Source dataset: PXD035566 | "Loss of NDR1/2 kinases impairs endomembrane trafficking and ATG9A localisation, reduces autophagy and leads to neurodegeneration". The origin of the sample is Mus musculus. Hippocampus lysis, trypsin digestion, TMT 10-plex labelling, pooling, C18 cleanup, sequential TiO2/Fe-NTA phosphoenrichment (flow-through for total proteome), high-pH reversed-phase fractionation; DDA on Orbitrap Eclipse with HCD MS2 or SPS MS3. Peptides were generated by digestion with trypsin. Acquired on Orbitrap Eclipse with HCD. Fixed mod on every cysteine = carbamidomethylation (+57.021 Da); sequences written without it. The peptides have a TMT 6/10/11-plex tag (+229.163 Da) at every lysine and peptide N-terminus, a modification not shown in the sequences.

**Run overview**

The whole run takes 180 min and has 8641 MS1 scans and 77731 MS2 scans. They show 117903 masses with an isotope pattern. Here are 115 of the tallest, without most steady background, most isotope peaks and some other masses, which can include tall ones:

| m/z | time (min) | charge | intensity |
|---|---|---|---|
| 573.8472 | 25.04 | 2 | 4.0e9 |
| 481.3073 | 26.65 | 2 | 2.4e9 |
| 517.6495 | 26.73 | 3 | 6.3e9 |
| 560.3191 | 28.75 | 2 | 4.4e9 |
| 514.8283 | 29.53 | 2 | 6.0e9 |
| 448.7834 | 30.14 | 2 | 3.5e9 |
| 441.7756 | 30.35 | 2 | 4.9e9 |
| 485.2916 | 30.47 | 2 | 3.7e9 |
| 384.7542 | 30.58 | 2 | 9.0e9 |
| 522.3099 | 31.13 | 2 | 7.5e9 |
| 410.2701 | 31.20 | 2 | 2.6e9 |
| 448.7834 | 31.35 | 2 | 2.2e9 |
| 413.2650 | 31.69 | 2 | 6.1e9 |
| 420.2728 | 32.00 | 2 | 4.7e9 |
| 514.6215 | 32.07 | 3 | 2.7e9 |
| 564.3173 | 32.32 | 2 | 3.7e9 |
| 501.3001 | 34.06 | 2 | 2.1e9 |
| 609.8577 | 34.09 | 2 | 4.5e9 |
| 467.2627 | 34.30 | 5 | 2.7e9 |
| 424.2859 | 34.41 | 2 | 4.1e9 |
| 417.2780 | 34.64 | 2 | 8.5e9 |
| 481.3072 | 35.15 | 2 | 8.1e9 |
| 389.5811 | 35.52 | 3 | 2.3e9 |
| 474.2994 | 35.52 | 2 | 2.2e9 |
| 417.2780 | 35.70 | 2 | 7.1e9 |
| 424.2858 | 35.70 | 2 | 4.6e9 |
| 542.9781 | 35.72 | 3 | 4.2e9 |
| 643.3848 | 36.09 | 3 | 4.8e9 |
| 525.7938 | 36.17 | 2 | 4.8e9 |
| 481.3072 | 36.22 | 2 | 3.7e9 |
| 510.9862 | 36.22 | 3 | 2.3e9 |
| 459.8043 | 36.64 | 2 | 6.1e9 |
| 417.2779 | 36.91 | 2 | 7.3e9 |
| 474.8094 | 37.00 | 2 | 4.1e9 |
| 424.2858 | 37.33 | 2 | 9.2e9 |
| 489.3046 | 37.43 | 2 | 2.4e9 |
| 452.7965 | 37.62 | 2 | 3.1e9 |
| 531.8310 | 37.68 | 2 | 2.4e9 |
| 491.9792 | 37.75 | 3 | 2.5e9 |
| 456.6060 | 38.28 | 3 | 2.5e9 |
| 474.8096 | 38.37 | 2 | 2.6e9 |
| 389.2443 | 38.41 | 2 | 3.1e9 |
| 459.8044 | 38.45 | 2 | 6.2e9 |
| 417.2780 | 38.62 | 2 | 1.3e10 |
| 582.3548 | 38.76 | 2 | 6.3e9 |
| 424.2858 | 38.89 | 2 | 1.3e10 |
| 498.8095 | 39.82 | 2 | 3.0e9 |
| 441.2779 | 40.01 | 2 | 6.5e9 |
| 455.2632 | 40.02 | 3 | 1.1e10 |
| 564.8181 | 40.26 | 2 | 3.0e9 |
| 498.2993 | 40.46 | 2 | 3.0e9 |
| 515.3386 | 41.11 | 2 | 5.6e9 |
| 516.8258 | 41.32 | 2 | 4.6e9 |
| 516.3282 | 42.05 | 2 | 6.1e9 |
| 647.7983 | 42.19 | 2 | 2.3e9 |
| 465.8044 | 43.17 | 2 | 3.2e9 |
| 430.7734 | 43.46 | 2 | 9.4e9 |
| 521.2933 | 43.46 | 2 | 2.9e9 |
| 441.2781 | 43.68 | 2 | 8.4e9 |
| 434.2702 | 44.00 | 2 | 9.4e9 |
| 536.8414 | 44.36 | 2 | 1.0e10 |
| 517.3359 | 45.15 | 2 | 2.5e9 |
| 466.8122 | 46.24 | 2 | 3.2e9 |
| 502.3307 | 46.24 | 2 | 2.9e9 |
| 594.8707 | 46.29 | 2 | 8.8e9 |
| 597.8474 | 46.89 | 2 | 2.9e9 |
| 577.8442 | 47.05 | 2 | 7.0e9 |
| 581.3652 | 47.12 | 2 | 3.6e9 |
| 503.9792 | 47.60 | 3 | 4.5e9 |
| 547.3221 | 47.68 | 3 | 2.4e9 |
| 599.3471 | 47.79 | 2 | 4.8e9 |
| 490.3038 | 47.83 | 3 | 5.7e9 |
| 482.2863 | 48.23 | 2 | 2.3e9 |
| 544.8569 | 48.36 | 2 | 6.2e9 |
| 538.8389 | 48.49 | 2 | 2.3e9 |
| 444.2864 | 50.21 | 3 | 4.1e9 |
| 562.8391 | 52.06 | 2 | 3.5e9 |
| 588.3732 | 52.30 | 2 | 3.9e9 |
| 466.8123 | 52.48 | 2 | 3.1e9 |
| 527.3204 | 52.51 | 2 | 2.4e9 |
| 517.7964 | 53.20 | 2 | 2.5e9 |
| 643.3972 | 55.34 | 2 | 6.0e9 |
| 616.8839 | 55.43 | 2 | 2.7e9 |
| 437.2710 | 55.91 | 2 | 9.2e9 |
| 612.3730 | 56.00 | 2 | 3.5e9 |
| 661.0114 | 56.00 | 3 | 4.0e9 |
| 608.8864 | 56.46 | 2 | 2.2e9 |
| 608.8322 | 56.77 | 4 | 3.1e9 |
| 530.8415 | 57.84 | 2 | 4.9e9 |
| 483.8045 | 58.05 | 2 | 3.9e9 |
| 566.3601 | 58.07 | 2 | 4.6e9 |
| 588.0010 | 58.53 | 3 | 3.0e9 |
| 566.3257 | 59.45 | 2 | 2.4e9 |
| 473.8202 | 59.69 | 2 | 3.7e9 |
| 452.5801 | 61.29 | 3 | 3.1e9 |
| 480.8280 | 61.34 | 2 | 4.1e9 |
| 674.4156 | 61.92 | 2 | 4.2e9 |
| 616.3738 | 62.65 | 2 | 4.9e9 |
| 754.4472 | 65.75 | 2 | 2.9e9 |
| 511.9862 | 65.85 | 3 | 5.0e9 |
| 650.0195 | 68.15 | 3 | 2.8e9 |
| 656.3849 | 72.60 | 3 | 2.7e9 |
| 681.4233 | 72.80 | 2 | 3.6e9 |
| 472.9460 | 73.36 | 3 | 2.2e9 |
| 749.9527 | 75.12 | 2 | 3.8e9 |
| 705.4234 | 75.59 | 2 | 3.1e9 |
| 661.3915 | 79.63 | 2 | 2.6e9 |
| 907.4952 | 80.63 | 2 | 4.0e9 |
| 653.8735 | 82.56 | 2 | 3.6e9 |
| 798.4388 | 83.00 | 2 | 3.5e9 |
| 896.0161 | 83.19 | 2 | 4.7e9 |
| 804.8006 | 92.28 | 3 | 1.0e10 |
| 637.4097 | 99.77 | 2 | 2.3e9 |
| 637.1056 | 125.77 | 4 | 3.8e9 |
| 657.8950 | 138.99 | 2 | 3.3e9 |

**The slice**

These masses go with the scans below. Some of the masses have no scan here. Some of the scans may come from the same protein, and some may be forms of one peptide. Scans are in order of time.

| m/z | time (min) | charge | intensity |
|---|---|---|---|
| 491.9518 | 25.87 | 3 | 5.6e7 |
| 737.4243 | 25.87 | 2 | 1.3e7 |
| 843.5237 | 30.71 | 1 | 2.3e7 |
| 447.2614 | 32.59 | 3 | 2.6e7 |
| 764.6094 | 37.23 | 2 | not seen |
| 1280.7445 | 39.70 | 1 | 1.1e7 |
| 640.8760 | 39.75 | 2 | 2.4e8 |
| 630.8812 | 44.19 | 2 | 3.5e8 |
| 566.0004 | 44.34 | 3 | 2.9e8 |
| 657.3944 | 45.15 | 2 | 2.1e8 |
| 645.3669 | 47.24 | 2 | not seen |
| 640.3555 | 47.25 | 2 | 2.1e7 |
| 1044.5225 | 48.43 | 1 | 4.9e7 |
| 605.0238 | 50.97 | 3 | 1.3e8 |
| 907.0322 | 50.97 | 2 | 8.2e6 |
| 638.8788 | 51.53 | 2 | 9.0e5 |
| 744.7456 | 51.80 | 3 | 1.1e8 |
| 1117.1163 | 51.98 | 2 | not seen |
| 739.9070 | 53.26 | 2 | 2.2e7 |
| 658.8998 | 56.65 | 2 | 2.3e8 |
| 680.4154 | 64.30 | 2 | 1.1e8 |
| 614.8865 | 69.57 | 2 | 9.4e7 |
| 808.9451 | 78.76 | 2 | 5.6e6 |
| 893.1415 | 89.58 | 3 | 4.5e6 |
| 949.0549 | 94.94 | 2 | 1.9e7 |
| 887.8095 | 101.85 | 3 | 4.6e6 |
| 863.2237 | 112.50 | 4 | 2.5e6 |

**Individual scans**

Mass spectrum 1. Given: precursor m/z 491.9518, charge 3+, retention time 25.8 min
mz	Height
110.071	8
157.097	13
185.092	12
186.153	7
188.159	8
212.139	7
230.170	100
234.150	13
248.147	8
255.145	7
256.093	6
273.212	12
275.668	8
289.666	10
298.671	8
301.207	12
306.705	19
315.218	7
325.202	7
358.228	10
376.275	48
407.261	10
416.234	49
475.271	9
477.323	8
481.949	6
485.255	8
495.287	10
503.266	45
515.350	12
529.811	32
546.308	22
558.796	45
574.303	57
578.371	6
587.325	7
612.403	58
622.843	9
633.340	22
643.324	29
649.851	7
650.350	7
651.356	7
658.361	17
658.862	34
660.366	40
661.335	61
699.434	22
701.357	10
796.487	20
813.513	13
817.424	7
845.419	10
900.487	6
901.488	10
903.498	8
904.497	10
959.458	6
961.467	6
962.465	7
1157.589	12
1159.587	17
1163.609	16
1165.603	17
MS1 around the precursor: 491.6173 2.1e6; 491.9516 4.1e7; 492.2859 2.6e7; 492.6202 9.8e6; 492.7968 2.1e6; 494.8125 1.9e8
Assignment: ADSASPSPRK, high, 99%
Ion assignments: {"230.17": "whole tag", "661.34": "b5", "612.40": "y3-NH3", "574.30": "b4", "416.23": "b2", "376.28": "y1", "503.27": "b3", "529.81": "y8 2+", "643.32": "b5-H2O", "546.31": "a4", "633.34": "a5", "699.43": "y4-NH3", "796.49": "y5-NH3", "306.71": "y3-NH3 2+", "157.10": "internal-SP-CO", "813.51": "y5", "301.21": "b1", "273.21": "a1", "515.35": "y2-NH3", "185.09": "internal-SP", "407.26": "y5 2+", "845.42": "b7", "475.27": "a3", "485.26": "b3-H2O", "587.33": "y9 2+", "315.22": "y3 2+", "817.42": "a7"}

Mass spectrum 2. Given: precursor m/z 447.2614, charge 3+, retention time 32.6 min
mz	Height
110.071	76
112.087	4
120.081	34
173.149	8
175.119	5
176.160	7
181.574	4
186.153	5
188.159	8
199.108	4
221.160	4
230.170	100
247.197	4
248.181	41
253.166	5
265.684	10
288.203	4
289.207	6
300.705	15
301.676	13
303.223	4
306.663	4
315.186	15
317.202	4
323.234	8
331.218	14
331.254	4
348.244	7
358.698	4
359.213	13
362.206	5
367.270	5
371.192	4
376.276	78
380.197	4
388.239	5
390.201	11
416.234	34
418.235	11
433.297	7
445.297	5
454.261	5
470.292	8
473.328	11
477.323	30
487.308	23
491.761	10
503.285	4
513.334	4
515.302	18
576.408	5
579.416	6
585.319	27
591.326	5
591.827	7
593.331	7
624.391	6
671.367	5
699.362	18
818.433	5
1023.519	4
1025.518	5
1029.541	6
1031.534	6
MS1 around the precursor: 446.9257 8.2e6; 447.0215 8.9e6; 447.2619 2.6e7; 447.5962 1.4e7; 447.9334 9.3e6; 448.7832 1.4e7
Assignment: TRDNFTK, high, 98%
Ion assignments: {"230.17": "whole tag", "376.28": "y1", "120.08": "imm. F", "477.32": "y2", "585.32": "b3-NH3", "699.36": "b4-NH3", "331.22": "b1", "301.68": "b3 2+", "470.29": "b2-NH3", "624.39": "y3", "358.70": "b4 2+", "112.09": "imm. R-NH3", "303.22": "a1"}

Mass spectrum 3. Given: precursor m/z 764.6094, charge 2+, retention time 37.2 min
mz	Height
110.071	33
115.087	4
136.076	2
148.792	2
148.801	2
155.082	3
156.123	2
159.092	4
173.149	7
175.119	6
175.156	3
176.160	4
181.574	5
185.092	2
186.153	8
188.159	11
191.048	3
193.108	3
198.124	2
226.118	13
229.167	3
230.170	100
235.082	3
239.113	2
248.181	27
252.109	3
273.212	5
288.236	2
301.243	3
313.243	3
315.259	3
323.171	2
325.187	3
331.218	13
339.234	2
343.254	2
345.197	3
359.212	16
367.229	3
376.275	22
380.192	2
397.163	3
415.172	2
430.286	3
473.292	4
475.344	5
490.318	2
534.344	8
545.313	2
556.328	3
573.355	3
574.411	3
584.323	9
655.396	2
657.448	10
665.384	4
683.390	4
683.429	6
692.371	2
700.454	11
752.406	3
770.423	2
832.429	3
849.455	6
Assignment: unknown

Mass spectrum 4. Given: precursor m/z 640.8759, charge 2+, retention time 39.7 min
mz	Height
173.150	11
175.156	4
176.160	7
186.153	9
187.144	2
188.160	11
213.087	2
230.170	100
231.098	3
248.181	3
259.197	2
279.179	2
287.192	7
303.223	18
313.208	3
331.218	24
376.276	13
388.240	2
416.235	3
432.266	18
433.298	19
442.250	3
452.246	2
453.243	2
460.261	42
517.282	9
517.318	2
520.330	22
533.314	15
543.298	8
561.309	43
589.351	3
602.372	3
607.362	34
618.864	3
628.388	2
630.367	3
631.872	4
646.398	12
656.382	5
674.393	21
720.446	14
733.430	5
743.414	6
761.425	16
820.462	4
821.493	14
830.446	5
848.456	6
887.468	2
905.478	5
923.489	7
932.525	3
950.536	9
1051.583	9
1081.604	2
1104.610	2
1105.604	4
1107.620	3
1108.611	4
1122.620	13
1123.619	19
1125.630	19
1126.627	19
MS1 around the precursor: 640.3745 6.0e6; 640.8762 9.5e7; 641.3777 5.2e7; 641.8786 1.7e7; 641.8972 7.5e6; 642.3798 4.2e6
Assignment: TETLSSGK, high, 99%
Ion assignments: {"230.17": "whole tag", "561.31": "b3", "460.26": "b2", "607.36": "y4", "331.22": "b1", "520.33": "y3", "674.39": "b4", "433.30": "y2", "303.22": "a1", "432.27": "a2", "761.43": "b5", "533.31": "a3", "821.49": "y6", "720.45": "y5", "376.28": "y1", "646.40": "a4", "950.54": "y7", "543.30": "b3-H2O", "848.46": "b6", "743.41": "b5-H2O", "733.43": "a5", "656.38": "b4-H2O", "830.45": "b6-H2O", "905.48": "b7", "820.46": "a6", "631.87": "prec-H2O 2+", "442.25": "b2-H2O", "932.53": "y7-H2O", "231.10": "internal-ET", "589.35": "y4-H2O", "213.09": "internal-ET-H2O", "887.47": "b7-H2O"}

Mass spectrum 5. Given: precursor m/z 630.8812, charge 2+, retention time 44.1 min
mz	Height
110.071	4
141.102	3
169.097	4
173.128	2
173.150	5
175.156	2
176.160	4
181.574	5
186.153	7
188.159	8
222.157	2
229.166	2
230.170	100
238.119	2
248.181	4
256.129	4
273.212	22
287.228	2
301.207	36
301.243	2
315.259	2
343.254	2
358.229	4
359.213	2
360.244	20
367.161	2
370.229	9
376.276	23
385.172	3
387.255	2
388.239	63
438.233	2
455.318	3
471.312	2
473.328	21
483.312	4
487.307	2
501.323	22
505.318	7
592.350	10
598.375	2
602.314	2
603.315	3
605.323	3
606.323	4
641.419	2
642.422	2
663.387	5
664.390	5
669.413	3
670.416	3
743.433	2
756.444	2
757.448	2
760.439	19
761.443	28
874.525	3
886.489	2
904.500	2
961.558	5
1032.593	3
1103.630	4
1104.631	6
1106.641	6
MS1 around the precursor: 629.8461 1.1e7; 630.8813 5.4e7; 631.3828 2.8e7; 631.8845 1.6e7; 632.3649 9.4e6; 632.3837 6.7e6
Assignment: ASLPASEK, high, 99%
Ion assignments: {"230.17": "whole tag", "388.24": "b2", "301.21": "b1", "376.28": "y1", "501.32": "b3", "273.21": "a1", "473.33": "a3", "360.24": "a2", "760.44": "y5", "592.35": "y3", "370.23": "b2-H2O", "505.32": "y2", "663.39": "y4", "169.10": "internal-PA", "483.31": "b3-H2O", "256.13": "internal-PAS", "141.10": "internal-PA-CO", "669.41": "b5", "385.17": "internal-PASE", "598.38": "b4", "756.44": "b6", "641.42": "a5", "487.31": "y2-H2O", "238.12": "internal-PAS-H2O"}

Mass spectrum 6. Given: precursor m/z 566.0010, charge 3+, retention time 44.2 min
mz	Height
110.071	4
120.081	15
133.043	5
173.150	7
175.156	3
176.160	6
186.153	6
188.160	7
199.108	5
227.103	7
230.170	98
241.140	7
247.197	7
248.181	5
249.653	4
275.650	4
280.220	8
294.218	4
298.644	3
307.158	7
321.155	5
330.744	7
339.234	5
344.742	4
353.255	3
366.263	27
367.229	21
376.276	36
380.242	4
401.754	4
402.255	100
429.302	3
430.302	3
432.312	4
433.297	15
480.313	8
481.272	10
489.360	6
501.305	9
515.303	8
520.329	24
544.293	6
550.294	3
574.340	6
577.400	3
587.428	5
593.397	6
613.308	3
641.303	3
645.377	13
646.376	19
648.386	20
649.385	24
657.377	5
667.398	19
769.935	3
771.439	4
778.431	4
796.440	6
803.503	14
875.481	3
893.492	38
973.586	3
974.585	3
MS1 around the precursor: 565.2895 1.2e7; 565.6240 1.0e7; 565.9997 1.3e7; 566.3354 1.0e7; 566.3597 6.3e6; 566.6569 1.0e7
Assignment: KTDPEFSGK, high, 99%
Ion assignments: {"402.26": "b3 2+", "230.17": "whole tag", "893.49": "y6", "376.28": "y1", "649.39": "y4-H2O", "520.33": "y3", "667.40": "y4", "120.08": "imm. F", "433.30": "y2", "803.50": "b3", "515.30": "b5 2+", "227.10": "internal-PE", "796.44": "y5", "587.43": "b1", "199.11": "internal-PE-CO", "778.43": "y5-H2O", "294.22": "b1 2+", "344.74": "b2 2+", "875.48": "y6-H2O"}

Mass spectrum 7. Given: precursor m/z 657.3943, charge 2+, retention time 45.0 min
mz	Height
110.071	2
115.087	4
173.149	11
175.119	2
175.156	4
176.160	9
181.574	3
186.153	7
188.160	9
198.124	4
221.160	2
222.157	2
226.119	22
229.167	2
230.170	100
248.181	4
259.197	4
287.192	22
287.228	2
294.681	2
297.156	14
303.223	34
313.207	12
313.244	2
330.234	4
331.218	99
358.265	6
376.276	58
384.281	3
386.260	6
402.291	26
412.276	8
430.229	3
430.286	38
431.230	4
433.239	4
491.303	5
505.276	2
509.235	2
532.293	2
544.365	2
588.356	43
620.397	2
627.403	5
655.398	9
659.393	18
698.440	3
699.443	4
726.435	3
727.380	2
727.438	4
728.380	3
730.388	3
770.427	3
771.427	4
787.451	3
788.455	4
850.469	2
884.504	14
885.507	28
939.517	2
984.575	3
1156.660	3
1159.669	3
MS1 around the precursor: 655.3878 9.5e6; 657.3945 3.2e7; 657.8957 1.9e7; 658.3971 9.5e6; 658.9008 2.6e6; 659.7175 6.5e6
Assignment: TVPQAPDK, high, 99%
Ion assignments: {"230.17": "whole tag", "331.22": "b1", "376.28": "y1", "588.36": "y3", "430.29": "b2", "303.22": "a1", "402.29": "a2", "226.12": "internal-PQ", "659.39": "y4", "297.16": "internal-PQA", "884.50": "y6", "655.40": "b4", "412.28": "b2-H2O", "358.27": "y1-H2O", "627.40": "a4", "491.30": "y2", "198.12": "internal-PQ-CO", "698.44": "a5", "726.44": "b5", "770.43": "y5-NH3", "787.45": "y5", "509.24": "internal-PQAPD"}

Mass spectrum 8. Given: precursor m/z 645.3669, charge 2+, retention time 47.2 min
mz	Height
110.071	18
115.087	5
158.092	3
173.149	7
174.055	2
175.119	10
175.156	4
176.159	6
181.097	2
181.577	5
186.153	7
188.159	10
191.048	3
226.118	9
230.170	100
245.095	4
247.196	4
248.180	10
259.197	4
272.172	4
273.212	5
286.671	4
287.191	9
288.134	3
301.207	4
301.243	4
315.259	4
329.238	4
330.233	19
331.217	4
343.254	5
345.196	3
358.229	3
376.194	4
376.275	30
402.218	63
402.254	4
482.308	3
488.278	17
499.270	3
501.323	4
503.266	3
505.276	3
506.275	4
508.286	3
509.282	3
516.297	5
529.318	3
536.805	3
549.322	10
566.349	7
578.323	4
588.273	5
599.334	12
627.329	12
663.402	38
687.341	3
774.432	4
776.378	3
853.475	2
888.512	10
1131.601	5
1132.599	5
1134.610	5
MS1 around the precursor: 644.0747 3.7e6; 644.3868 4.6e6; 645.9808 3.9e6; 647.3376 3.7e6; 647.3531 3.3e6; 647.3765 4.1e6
Assignment: GDPQPW[Trp->Kynurenin]K, fairly high, 90%
Ion assignments: {"230.17": "whole tag", "402.22": "b2", "663.40": "y3", "376.28": "y1", "599.33": "a4", "627.33": "b4", "888.51": "y5", "549.32": "y2-NH3", "287.19": "b1", "566.35": "y2", "774.43": "y4-NH3", "259.20": "a1", "499.27": "b3"}

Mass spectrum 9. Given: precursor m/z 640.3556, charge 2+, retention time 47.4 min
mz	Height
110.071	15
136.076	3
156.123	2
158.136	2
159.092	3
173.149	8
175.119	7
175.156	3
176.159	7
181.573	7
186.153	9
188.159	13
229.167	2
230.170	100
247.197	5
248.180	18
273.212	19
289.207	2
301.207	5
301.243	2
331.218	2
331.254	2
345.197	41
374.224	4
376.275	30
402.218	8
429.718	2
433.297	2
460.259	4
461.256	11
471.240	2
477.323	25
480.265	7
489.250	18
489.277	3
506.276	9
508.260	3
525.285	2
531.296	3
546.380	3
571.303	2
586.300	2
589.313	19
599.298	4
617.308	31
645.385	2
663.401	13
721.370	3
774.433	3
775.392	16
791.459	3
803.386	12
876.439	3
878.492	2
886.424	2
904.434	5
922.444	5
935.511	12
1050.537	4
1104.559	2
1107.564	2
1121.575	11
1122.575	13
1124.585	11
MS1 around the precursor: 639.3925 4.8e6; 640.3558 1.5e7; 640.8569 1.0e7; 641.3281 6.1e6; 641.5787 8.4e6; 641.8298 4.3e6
Assignment: none found

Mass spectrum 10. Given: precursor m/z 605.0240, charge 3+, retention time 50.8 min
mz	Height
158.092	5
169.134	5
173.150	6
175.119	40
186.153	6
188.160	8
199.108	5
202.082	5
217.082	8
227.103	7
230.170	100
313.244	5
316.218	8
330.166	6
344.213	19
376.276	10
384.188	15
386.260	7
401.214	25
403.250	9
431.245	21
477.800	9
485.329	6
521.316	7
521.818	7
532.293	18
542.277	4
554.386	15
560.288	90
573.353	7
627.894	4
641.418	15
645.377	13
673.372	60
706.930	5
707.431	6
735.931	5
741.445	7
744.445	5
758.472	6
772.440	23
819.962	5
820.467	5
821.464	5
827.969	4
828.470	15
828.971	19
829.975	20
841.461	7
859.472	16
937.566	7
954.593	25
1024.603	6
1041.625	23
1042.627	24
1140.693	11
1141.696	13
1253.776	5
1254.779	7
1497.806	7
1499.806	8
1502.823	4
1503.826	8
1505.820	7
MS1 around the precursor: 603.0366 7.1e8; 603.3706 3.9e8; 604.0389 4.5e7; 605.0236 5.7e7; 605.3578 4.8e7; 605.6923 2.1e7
Assignment: NSELVSPVKPER, high, 99%
Ion assignments: {"230.17": "whole tag", "560.29": "b3", "673.37": "b4", "175.12": "y1", "954.59": "y6", "401.21": "y3", "1042.63": "y7 isotope", "772.44": "b5", "1041.63": "y7", "431.25": "b2", "344.21": "b1", "532.29": "a3", "859.47": "b6", "384.19": "y3-NH3", "554.39": "internal-PVK", "641.42": "internal-SPVK", "1141.70": "y8 isotope", "645.38": "a4", "1140.69": "y8", "477.80": "y6 2+", "403.25": "a2", "217.08": "internal-SE", "316.22": "a1", "521.82": "y7 2+ isotope", "521.32": "y7 2+", "841.46": "b6-H2O", "1254.78": "y9 isotope", "227.10": "internal-PE", "741.45": "y4-NH3", "937.57": "y6-NH3", "1024.60": "y7-NH3", "707.43": "b9 2+ isotope", "330.17": "internal-SEL", "758.47": "y4", "199.11": "internal-PE-CO", "744.45": "a5", "1253.78": "y9", "158.09": "y1-NH3", "706.93": "b9 2+", "542.28": "b3-H2O"}

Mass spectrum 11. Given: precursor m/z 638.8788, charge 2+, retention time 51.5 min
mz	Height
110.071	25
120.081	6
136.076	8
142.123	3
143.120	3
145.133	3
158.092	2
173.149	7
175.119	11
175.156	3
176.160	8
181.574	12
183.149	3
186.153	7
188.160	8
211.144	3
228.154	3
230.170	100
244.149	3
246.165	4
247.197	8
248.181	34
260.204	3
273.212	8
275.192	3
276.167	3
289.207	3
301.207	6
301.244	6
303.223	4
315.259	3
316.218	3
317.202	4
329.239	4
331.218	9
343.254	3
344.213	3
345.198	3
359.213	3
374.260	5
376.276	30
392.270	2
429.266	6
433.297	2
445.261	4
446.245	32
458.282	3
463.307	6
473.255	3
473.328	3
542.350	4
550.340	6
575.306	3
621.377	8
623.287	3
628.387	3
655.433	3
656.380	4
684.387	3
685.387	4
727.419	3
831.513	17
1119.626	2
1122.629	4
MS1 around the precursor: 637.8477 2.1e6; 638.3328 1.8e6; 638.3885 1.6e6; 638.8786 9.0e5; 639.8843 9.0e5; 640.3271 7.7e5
Assignment: TDPLASSK, high, 99%
Ion assignments: {"230.17": "whole tag", "446.25": "b2", "376.28": "y1", "831.51": "y6", "331.22": "b1", "621.38": "y4", "550.34": "y3", "463.31": "y2", "656.38": "b4", "303.22": "a1", "628.39": "a4", "727.42": "b5"}

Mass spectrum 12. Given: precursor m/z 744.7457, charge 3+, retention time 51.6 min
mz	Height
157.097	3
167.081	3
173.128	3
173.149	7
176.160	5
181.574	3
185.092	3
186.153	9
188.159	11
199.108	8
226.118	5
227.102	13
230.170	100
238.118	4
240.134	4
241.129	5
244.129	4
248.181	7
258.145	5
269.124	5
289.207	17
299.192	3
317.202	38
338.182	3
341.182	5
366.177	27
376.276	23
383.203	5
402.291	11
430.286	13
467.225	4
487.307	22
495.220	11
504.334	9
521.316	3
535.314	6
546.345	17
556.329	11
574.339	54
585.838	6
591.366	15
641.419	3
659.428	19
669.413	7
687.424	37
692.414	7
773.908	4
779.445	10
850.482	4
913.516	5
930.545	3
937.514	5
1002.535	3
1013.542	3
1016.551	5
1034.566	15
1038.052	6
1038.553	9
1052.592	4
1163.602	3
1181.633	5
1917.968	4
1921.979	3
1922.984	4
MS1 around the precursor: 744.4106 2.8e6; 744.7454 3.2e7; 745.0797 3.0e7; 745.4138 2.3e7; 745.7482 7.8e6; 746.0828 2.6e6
Assignment: SIGSLPEREPSASTSQK, high, 99%
Ion assignments: {"230.17": "whole tag", "574.34": "b4", "317.20": "b1", "687.42": "b5", "376.28": "y1", "487.31": "b3", "659.43": "a5", "546.35": "a4", "289.21": "a1", "1034.57": "y8", "591.37": "y3", "227.10": "internal-PE", "430.29": "b2", "556.33": "b4-H2O", "402.29": "a2", "779.45": "y5", "504.33": "y2", "199.11": "internal-PE-CO", "669.41": "b5-H2O", "692.41": "y4", "535.31": "b8 2+", "1016.55": "y8-H2O", "913.52": "b7", "383.20": "internal-PER", "937.51": "y7", "1181.63": "b9-NH3", "258.15": "internal-IGS", "850.48": "y6", "1052.59": "b8-NH3", "240.13": "internal-IGS-H2O", "157.10": "internal-PS-CO", "185.09": "internal-PS", "167.08": "internal-PS-H2O", "1163.60": "y9"}

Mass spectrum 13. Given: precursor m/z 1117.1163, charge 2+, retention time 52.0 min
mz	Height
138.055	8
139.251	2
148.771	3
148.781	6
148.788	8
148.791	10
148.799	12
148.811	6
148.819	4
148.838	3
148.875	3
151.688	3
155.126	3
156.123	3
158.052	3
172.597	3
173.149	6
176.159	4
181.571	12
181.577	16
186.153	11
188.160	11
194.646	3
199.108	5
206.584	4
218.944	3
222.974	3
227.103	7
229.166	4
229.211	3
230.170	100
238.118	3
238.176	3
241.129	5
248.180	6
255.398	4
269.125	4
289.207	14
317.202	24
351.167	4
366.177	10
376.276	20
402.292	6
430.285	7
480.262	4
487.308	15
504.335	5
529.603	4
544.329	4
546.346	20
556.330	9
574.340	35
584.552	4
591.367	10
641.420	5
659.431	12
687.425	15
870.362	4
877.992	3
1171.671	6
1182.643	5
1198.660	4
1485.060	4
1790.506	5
Assignment: SIGSLPEREPSASTSQK with an M+1 precursor, high, 99%
Ion assignments: {"230.17": "whole tag", "574.34": "b4", "317.20": "b1", "376.28": "y1", "546.35": "a4", "487.31": "b3", "687.43": "b5", "289.21": "a1", "659.43": "a5", "591.37": "y3", "556.33": "b4-H2O", "430.29": "b2", "402.29": "a2", "504.34": "y2", "1198.66": "b9"}

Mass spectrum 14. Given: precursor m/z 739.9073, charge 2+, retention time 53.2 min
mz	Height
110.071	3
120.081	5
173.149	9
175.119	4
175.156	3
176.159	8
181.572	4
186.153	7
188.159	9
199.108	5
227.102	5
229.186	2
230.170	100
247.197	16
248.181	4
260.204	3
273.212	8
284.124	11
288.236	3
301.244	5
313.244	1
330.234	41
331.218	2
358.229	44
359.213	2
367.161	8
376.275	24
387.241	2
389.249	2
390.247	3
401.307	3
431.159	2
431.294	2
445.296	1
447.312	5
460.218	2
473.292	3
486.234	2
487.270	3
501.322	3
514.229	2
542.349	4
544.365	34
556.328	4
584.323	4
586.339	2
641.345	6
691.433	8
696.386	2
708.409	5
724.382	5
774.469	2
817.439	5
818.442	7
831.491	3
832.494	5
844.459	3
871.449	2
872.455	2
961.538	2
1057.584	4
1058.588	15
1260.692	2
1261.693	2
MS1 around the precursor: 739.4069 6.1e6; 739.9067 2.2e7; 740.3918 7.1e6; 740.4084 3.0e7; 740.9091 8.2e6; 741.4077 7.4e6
Assignment: QPEGM[Oxidation]FPAK, high, 99%
Ion assignments: {"230.17": "whole tag", "358.23": "b1", "330.23": "a1", "544.37": "y3", "376.28": "y1", "284.12": "internal-PEG", "691.43": "y4", "641.35": "b4", "120.08": "imm. F", "724.38": "b5-CH4SO", "447.31": "y2", "1057.58": "y8-CH4SO", "584.32": "b3", "556.33": "a3", "831.49": "y6-CH4SO", "431.16": "internal-PEGM[Oxidation]", "871.45": "b6-CH4SO", "774.47": "y5-CH4SO"}

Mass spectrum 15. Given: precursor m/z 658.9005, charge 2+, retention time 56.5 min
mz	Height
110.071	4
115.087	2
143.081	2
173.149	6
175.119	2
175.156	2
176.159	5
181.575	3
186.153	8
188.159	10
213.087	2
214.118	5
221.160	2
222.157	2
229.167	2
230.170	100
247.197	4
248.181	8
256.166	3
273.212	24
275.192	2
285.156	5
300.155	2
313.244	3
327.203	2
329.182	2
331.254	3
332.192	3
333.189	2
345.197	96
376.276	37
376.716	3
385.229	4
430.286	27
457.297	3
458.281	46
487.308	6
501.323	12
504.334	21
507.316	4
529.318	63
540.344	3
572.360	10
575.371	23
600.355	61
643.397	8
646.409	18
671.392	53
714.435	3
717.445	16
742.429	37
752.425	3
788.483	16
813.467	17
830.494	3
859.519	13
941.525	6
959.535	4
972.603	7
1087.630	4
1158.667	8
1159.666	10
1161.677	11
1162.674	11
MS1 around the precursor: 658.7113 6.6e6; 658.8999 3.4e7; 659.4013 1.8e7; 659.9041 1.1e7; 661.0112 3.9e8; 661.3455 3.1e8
Assignment: DLAAAAAQK, high, 99%
Ion assignments: {"230.17": "whole tag", "345.20": "b1", "529.32": "b3", "600.36": "b4", "671.39": "b5", "458.28": "b2", "376.28": "y1", "742.43": "b6", "430.29": "a2", "575.37": "y3", "504.33": "y2", "646.41": "y4", "813.47": "b7", "788.48": "y6", "717.45": "y5", "859.52": "y7", "501.32": "a3", "572.36": "a4", "643.40": "a5", "972.60": "y8", "487.31": "y2-NH3", "941.53": "b8", "285.16": "internal-AAAA", "214.12": "internal-AAA", "714.44": "a6", "256.17": "internal-LAA", "115.09": "internal-AA-CO", "143.08": "internal-AA", "327.20": "internal-LAAA"}

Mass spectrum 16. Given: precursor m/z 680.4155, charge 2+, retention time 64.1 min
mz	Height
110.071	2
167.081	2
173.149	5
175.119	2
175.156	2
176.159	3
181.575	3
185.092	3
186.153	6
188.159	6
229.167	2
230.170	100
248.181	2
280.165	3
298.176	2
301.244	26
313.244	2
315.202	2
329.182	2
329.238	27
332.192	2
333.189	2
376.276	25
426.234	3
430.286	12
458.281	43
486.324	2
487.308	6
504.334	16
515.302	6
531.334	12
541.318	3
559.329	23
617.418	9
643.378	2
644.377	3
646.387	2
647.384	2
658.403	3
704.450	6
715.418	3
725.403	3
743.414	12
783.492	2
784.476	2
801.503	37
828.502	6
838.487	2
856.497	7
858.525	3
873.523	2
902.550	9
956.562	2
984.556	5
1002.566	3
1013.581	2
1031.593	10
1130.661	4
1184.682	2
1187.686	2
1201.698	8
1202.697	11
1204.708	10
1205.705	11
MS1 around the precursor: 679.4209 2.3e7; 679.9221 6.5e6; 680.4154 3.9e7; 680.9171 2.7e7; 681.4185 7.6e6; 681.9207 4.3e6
Assignment: VETPSLQK, high, 99%
Ion assignments: {"230.17": "whole tag", "458.28": "b2", "801.50": "y5", "329.24": "b1", "301.24": "a1", "376.28": "y1", "559.33": "b3", "504.33": "y2", "531.33": "a3", "430.29": "a2", "743.41": "b5", "1031.59": "y7", "902.55": "y6", "617.42": "y3", "856.50": "b6", "487.31": "y2-NH3", "704.45": "y4", "828.50": "a6", "984.56": "b7", "715.42": "a5", "426.23": "internal-PSLQ", "185.09": "internal-PS", "541.32": "b3-H2O", "280.17": "internal-PSL-H2O", "725.40": "b5-H2O", "1013.58": "y7-H2O", "784.48": "y5-NH3", "298.18": "internal-PSL", "783.49": "y5-H2O", "167.08": "internal-PS-H2O", "838.49": "b6-H2O", "329.18": "internal-SLQ", "956.56": "a7", "486.32": "y2-H2O"}

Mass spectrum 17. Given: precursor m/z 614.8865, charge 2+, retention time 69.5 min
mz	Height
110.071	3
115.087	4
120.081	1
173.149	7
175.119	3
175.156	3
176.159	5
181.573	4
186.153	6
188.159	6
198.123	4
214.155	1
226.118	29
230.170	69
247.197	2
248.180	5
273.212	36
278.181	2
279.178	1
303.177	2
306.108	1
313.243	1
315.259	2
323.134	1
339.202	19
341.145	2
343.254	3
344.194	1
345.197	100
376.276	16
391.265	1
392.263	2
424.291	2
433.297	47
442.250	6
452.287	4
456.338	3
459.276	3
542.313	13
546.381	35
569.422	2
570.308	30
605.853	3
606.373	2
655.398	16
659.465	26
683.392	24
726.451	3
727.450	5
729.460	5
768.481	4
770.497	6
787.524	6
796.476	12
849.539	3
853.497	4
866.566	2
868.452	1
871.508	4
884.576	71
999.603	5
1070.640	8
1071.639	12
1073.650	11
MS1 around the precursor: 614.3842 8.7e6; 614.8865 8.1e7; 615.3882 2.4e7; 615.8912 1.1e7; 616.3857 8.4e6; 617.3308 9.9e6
Assignment: DPQLLGK, high, 99%
Ion assignments: {"345.20": "b1", "884.58": "y6", "230.17": "whole tag", "433.30": "y2", "546.38": "y3", "570.31": "b3", "226.12": "internal-PQ", "659.47": "y4", "683.39": "b4", "339.20": "internal-PQL", "376.28": "y1", "655.40": "a4", "542.31": "a3", "796.48": "b5", "787.52": "y5", "770.50": "y5-NH3", "442.25": "b2", "198.12": "internal-PQ-CO", "768.48": "a5", "452.29": "internal-PQLL", "853.50": "b6", "606.37": "prec-NH3 2+"}

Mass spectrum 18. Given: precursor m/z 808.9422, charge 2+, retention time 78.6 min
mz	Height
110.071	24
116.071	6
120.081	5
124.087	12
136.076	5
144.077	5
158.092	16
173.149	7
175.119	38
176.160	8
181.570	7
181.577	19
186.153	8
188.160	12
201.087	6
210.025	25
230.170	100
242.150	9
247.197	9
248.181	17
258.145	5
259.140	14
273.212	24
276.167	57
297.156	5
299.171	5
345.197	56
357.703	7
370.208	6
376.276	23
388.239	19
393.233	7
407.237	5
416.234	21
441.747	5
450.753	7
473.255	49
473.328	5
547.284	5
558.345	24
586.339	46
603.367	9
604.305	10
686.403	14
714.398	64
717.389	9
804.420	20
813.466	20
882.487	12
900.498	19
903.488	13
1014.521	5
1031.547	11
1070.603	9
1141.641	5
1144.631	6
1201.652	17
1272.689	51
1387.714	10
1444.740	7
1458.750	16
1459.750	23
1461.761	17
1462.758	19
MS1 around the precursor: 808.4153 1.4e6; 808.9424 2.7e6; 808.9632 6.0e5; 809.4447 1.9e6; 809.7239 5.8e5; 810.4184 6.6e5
Assignment: DAGLQVSLGAAETR, high, 99%
Ion assignments: {"230.17": "whole tag", "714.40": "b5", "276.17": "y2", "345.20": "b1", "1272.69": "y13", "473.26": "b3", "586.34": "b4", "175.12": "y1", "558.35": "a4", "416.23": "b2", "813.47": "b6", "804.42": "y8", "900.50": "b7", "388.24": "a2", "1201.65": "y12", "158.09": "y1-NH3", "259.14": "y2-NH3", "686.40": "a5", "903.49": "y9", "882.49": "b7-H2O", "1031.55": "y10", "604.31": "y6", "242.15": "internal-LQ", "717.39": "y7", "1070.60": "b9", "370.21": "internal-AGLQ", "1144.63": "y11", "201.09": "internal-AE", "1141.64": "b10", "547.28": "y5", "258.15": "internal-SLG", "299.17": "internal-GLQ", "1014.52": "y10-NH3"}

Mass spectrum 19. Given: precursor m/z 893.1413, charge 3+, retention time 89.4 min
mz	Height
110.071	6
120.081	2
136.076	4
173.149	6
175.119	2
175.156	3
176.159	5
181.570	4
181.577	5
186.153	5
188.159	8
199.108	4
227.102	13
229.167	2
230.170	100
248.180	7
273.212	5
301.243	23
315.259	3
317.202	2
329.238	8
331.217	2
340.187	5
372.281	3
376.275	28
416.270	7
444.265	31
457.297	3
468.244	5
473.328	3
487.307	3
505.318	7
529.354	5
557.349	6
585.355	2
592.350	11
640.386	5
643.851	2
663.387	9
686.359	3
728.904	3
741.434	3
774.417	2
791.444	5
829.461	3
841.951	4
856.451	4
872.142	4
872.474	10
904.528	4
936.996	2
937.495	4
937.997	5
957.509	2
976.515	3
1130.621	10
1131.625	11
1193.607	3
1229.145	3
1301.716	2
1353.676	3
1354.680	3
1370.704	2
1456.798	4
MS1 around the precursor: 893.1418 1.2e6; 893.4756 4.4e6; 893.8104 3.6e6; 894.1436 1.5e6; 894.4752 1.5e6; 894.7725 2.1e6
Assignment: VDLM[Oxidation]TSERAEGIPELQASEK, high, 99%
Ion assignments: {"230.17": "whole tag", "444.27": "b2", "376.28": "y1", "301.24": "a1", "592.35": "y3", "1131.63": "y8 isotope", "1130.62": "y8", "663.39": "y4", "329.24": "b1", "416.27": "a2", "505.32": "y2", "557.35": "b3", "938.00": "y15 2+ 2nd isotope", "529.35": "a3", "640.39": "b4-CH4SO", "791.44": "y5", "340.19": "internal-IPE", "468.24": "internal-PELQ", "904.53": "y6", "937.50": "y15 2+ isotope", "741.43": "b5-CH4SO", "487.31": "y2-H2O", "957.51": "b7-CH4SO", "774.42": "y5-NH3", "937.00": "y15 2+", "1370.70": "b11-CH4SO"}

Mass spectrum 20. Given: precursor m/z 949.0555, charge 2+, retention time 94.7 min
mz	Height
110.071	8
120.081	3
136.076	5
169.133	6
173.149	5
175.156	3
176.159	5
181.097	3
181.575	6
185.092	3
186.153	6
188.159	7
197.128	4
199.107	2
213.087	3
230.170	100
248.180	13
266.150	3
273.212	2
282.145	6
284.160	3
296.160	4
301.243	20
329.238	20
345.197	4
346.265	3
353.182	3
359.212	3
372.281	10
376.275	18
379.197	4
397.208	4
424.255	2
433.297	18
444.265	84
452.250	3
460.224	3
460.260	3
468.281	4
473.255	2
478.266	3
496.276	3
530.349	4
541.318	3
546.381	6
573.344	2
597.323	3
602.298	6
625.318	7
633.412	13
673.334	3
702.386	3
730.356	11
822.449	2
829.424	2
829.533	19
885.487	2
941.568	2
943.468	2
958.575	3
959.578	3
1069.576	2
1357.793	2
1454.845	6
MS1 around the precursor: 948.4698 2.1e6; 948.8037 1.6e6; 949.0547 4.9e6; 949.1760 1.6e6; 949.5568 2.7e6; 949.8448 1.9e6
Assignment: VDPPTTVEPVSLGK, high, 99%
Ion assignments: {"230.17": "whole tag", "444.27": "b2", "329.24": "b1", "301.24": "a1", "829.53": "y6", "433.30": "y2", "376.28": "y1", "633.41": "y4", "625.32": "internal-PPTTVE", "546.38": "y3", "169.13": "internal-PV-CO", "397.21": "internal-PPTT", "296.16": "internal-PPT", "197.13": "internal-PV", "959.58": "y7 isotope", "496.28": "internal-PPTTV", "958.58": "y7", "185.09": "internal-DP-CO", "541.32": "b3", "284.16": "internal-PVS", "266.15": "internal-PVS-H2O", "181.10": "internal-PT-H2O", "213.09": "internal-DP", "199.11": "internal-PT", "822.45": "b6-H2O"}

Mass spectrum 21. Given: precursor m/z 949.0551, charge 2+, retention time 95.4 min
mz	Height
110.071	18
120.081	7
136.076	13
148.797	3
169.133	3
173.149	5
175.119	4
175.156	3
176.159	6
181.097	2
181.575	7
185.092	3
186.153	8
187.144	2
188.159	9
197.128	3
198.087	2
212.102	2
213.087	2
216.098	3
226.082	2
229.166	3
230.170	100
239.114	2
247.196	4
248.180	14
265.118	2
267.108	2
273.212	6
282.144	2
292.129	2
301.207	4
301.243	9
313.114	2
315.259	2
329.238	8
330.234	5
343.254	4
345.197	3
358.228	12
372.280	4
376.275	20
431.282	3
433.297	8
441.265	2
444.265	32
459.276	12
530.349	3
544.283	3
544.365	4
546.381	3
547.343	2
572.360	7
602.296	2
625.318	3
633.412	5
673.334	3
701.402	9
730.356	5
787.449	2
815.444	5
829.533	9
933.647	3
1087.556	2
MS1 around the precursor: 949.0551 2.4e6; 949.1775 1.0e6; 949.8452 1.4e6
Same precursor as scan 20. Recurring here: that scan's b1, b2, y1, y2, y3, y4 and y6.
Assignment: VDPPTTVEPVSLGK, high, 99%
Ion assignments: {"230.17": "whole tag", "444.27": "b2", "376.28": "y1", "301.24": "a1", "829.53": "y6", "433.30": "y2", "329.24": "b1", "633.41": "y4", "625.32": "internal-PPTTVE", "546.38": "y3"}

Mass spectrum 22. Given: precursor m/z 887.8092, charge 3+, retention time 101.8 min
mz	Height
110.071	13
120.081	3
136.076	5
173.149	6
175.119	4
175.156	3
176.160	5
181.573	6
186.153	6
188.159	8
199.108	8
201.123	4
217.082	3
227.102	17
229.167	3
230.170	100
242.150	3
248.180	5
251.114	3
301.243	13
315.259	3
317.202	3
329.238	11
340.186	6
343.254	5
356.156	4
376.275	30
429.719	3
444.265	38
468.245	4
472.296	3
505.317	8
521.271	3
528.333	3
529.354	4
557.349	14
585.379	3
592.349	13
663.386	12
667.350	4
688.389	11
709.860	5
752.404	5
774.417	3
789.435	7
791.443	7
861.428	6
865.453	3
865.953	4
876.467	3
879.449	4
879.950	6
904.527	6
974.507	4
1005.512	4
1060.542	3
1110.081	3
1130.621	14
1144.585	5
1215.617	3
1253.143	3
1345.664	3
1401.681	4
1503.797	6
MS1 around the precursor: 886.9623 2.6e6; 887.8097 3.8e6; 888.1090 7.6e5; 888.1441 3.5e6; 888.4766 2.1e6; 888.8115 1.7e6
Relative to scan 19, the neutral mass is about 16.00 Da lighter. Shared peaks include scan 19's b3, y1, y2, y3, y4, y5, y6 and y8.
Assignment: VDLMTSERAEGIPELQASEK, high, 99%
Ion assignments: {"230.17": "whole tag", "444.27": "b2", "376.28": "y1", "227.10": "internal-PE", "1130.62": "y8", "557.35": "b3", "301.24": "a1", "592.35": "y3", "663.39": "y4", "688.39": "b4", "329.24": "b1", "199.11": "internal-PE-CO", "505.32": "y2", "791.44": "y5", "789.44": "b5", "340.19": "internal-IPE", "904.53": "y6", "879.95": "b14 2+ isotope", "1144.59": "b8-NH3", "709.86": "b11 2+", "879.45": "b14 2+", "1401.68": "b11-NH3", "468.25": "internal-PELQ", "1005.51": "b7", "529.35": "a3", "876.47": "b6", "774.42": "y5-NH3", "242.15": "internal-LQ", "217.08": "internal-SE", "1215.62": "b9-NH3"}

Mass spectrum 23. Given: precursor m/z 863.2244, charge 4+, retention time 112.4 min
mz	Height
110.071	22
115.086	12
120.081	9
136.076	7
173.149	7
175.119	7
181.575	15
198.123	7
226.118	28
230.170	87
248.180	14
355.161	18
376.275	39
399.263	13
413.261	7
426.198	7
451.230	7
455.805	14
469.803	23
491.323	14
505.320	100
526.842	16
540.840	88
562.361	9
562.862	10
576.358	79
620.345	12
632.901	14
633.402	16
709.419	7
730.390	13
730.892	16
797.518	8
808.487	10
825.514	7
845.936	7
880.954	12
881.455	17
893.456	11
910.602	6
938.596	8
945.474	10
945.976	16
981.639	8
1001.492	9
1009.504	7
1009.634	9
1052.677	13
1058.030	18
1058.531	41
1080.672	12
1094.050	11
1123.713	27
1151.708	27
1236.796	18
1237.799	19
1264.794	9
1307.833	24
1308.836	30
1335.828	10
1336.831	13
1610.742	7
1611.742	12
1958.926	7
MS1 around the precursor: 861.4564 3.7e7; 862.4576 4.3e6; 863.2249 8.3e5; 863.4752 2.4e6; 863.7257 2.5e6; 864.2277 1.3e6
Assignment: VRPGSVLAAALAPQEATEPVRDVSWDEK, high, 99%
Ion assignments: {"505.32": "y2", "540.84": "b9 2+", "230.17": "whole tag", "576.36": "b10 2+", "1058.53": "y16 2+ isotope", "376.28": "y1", "1308.84": "a12 isotope", "226.12": "internal-PQ", "1151.71": "b10", "1123.71": "a10", "1307.83": "a12", "469.80": "b7 2+", "1237.80": "a11 isotope", "1058.03": "y16 2+", "355.16": "internal-PQE", "1236.80": "a11", "881.46": "y13 2+ isotope", "633.40": "b11 2+ isotope", "945.98": "y14 2+ isotope", "730.89": "y10 2+ isotope", "632.90": "b11 2+", "1336.83": "b12 isotope", "730.39": "y10 2+", "1052.68": "a9", "880.95": "y13 2+", "620.35": "y3", "1080.67": "b9", "893.46": "y5", "808.49": "b6-NH3", "1335.83": "b12", "945.47": "y14 2+", "1264.79": "b11", "1009.63": "b8", "938.60": "b7", "981.64": "a8", "797.52": "a6", "1009.50": "y15 2+", "198.12": "internal-PQ-CO", "413.26": "b6 2+", "825.51": "b6", "426.20": "internal-APQE", "709.42": "b5-NH3", "910.60": "a7"}

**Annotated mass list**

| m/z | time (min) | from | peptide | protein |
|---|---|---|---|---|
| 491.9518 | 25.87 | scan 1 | ADSASPSPRK | Gprin1 |
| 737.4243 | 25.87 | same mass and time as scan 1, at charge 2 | ADSASPSPRK | Gprin1 |
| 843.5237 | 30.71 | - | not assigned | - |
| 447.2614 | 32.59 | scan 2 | TRDNFTK | Gprin1 |
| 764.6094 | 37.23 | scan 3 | not assigned | - |
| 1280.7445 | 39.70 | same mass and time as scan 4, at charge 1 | TETLSSGK | Gprin1 |
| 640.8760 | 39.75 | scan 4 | TETLSSGK | Gprin1 |
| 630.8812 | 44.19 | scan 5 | ASLPASEK | Gprin1 |
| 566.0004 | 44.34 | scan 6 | KTDPEFSGK | Gprin1 |
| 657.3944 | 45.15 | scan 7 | TVPQAPDK | Gprin1 |
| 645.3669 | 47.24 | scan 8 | GDPQPW[Trp->Kynurenin]K | Gprin1 |
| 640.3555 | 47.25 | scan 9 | not assigned | - |
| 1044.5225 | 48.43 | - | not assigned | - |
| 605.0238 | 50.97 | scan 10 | NSELVSPVKPER | Gprin1 |
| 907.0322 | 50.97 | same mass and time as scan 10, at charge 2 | NSELVSPVKPER | Gprin1 |
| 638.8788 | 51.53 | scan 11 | TDPLASSK | Gprin1 |
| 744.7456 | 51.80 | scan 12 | SIGSLPEREPSASTSQK | Gprin1 |
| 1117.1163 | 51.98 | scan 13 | SIGSLPEREPSASTSQK with an M+1 precursor | Gprin1 |
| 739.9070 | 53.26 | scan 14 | QPEGM[Oxidation]FPAK | Gprin1 |
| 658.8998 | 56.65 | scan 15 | DLAAAAAQK | Gprin1 |
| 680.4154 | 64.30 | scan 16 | VETPSLQK | Gprin1 |
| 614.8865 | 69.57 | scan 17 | DPQLLGK | Gprin1 (or a close relative) |
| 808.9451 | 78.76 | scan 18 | DAGLQVSLGAAETR | Gprin1 |
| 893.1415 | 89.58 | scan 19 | VDLM[Oxidation]TSERAEGIPELQASEK | Gprin1 |
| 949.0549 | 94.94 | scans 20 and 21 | VDPPTTVEPVSLGK | Gprin1 |
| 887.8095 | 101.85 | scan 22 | VDLMTSERAEGIPELQASEK | Gprin1 |
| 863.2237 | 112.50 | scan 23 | VRPGSVLAAALAPQEATEPVRDVSWDEK | Gprin1 |

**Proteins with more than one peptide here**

- Scans 1, 2, 4, 5, 6, 7, 8, 10, 11, 12, 13, 14, 15, 16, 17, 18, 19, 20, 21, 22 and 23: 18 peptides of G protein-regulated inducer of neurite outgrowth 1 (Gprin1, Q3UNH4). These scans cover residues 246-254, 304-310, 334-342, 364-375, 389-396, 459-465, 467-482, 523-542, 580-587, 602-625, 634-641, 665-690, 705-711, 774-787 and 813-840 of its 932 residues. 1 of the peptides could also come from a close relative.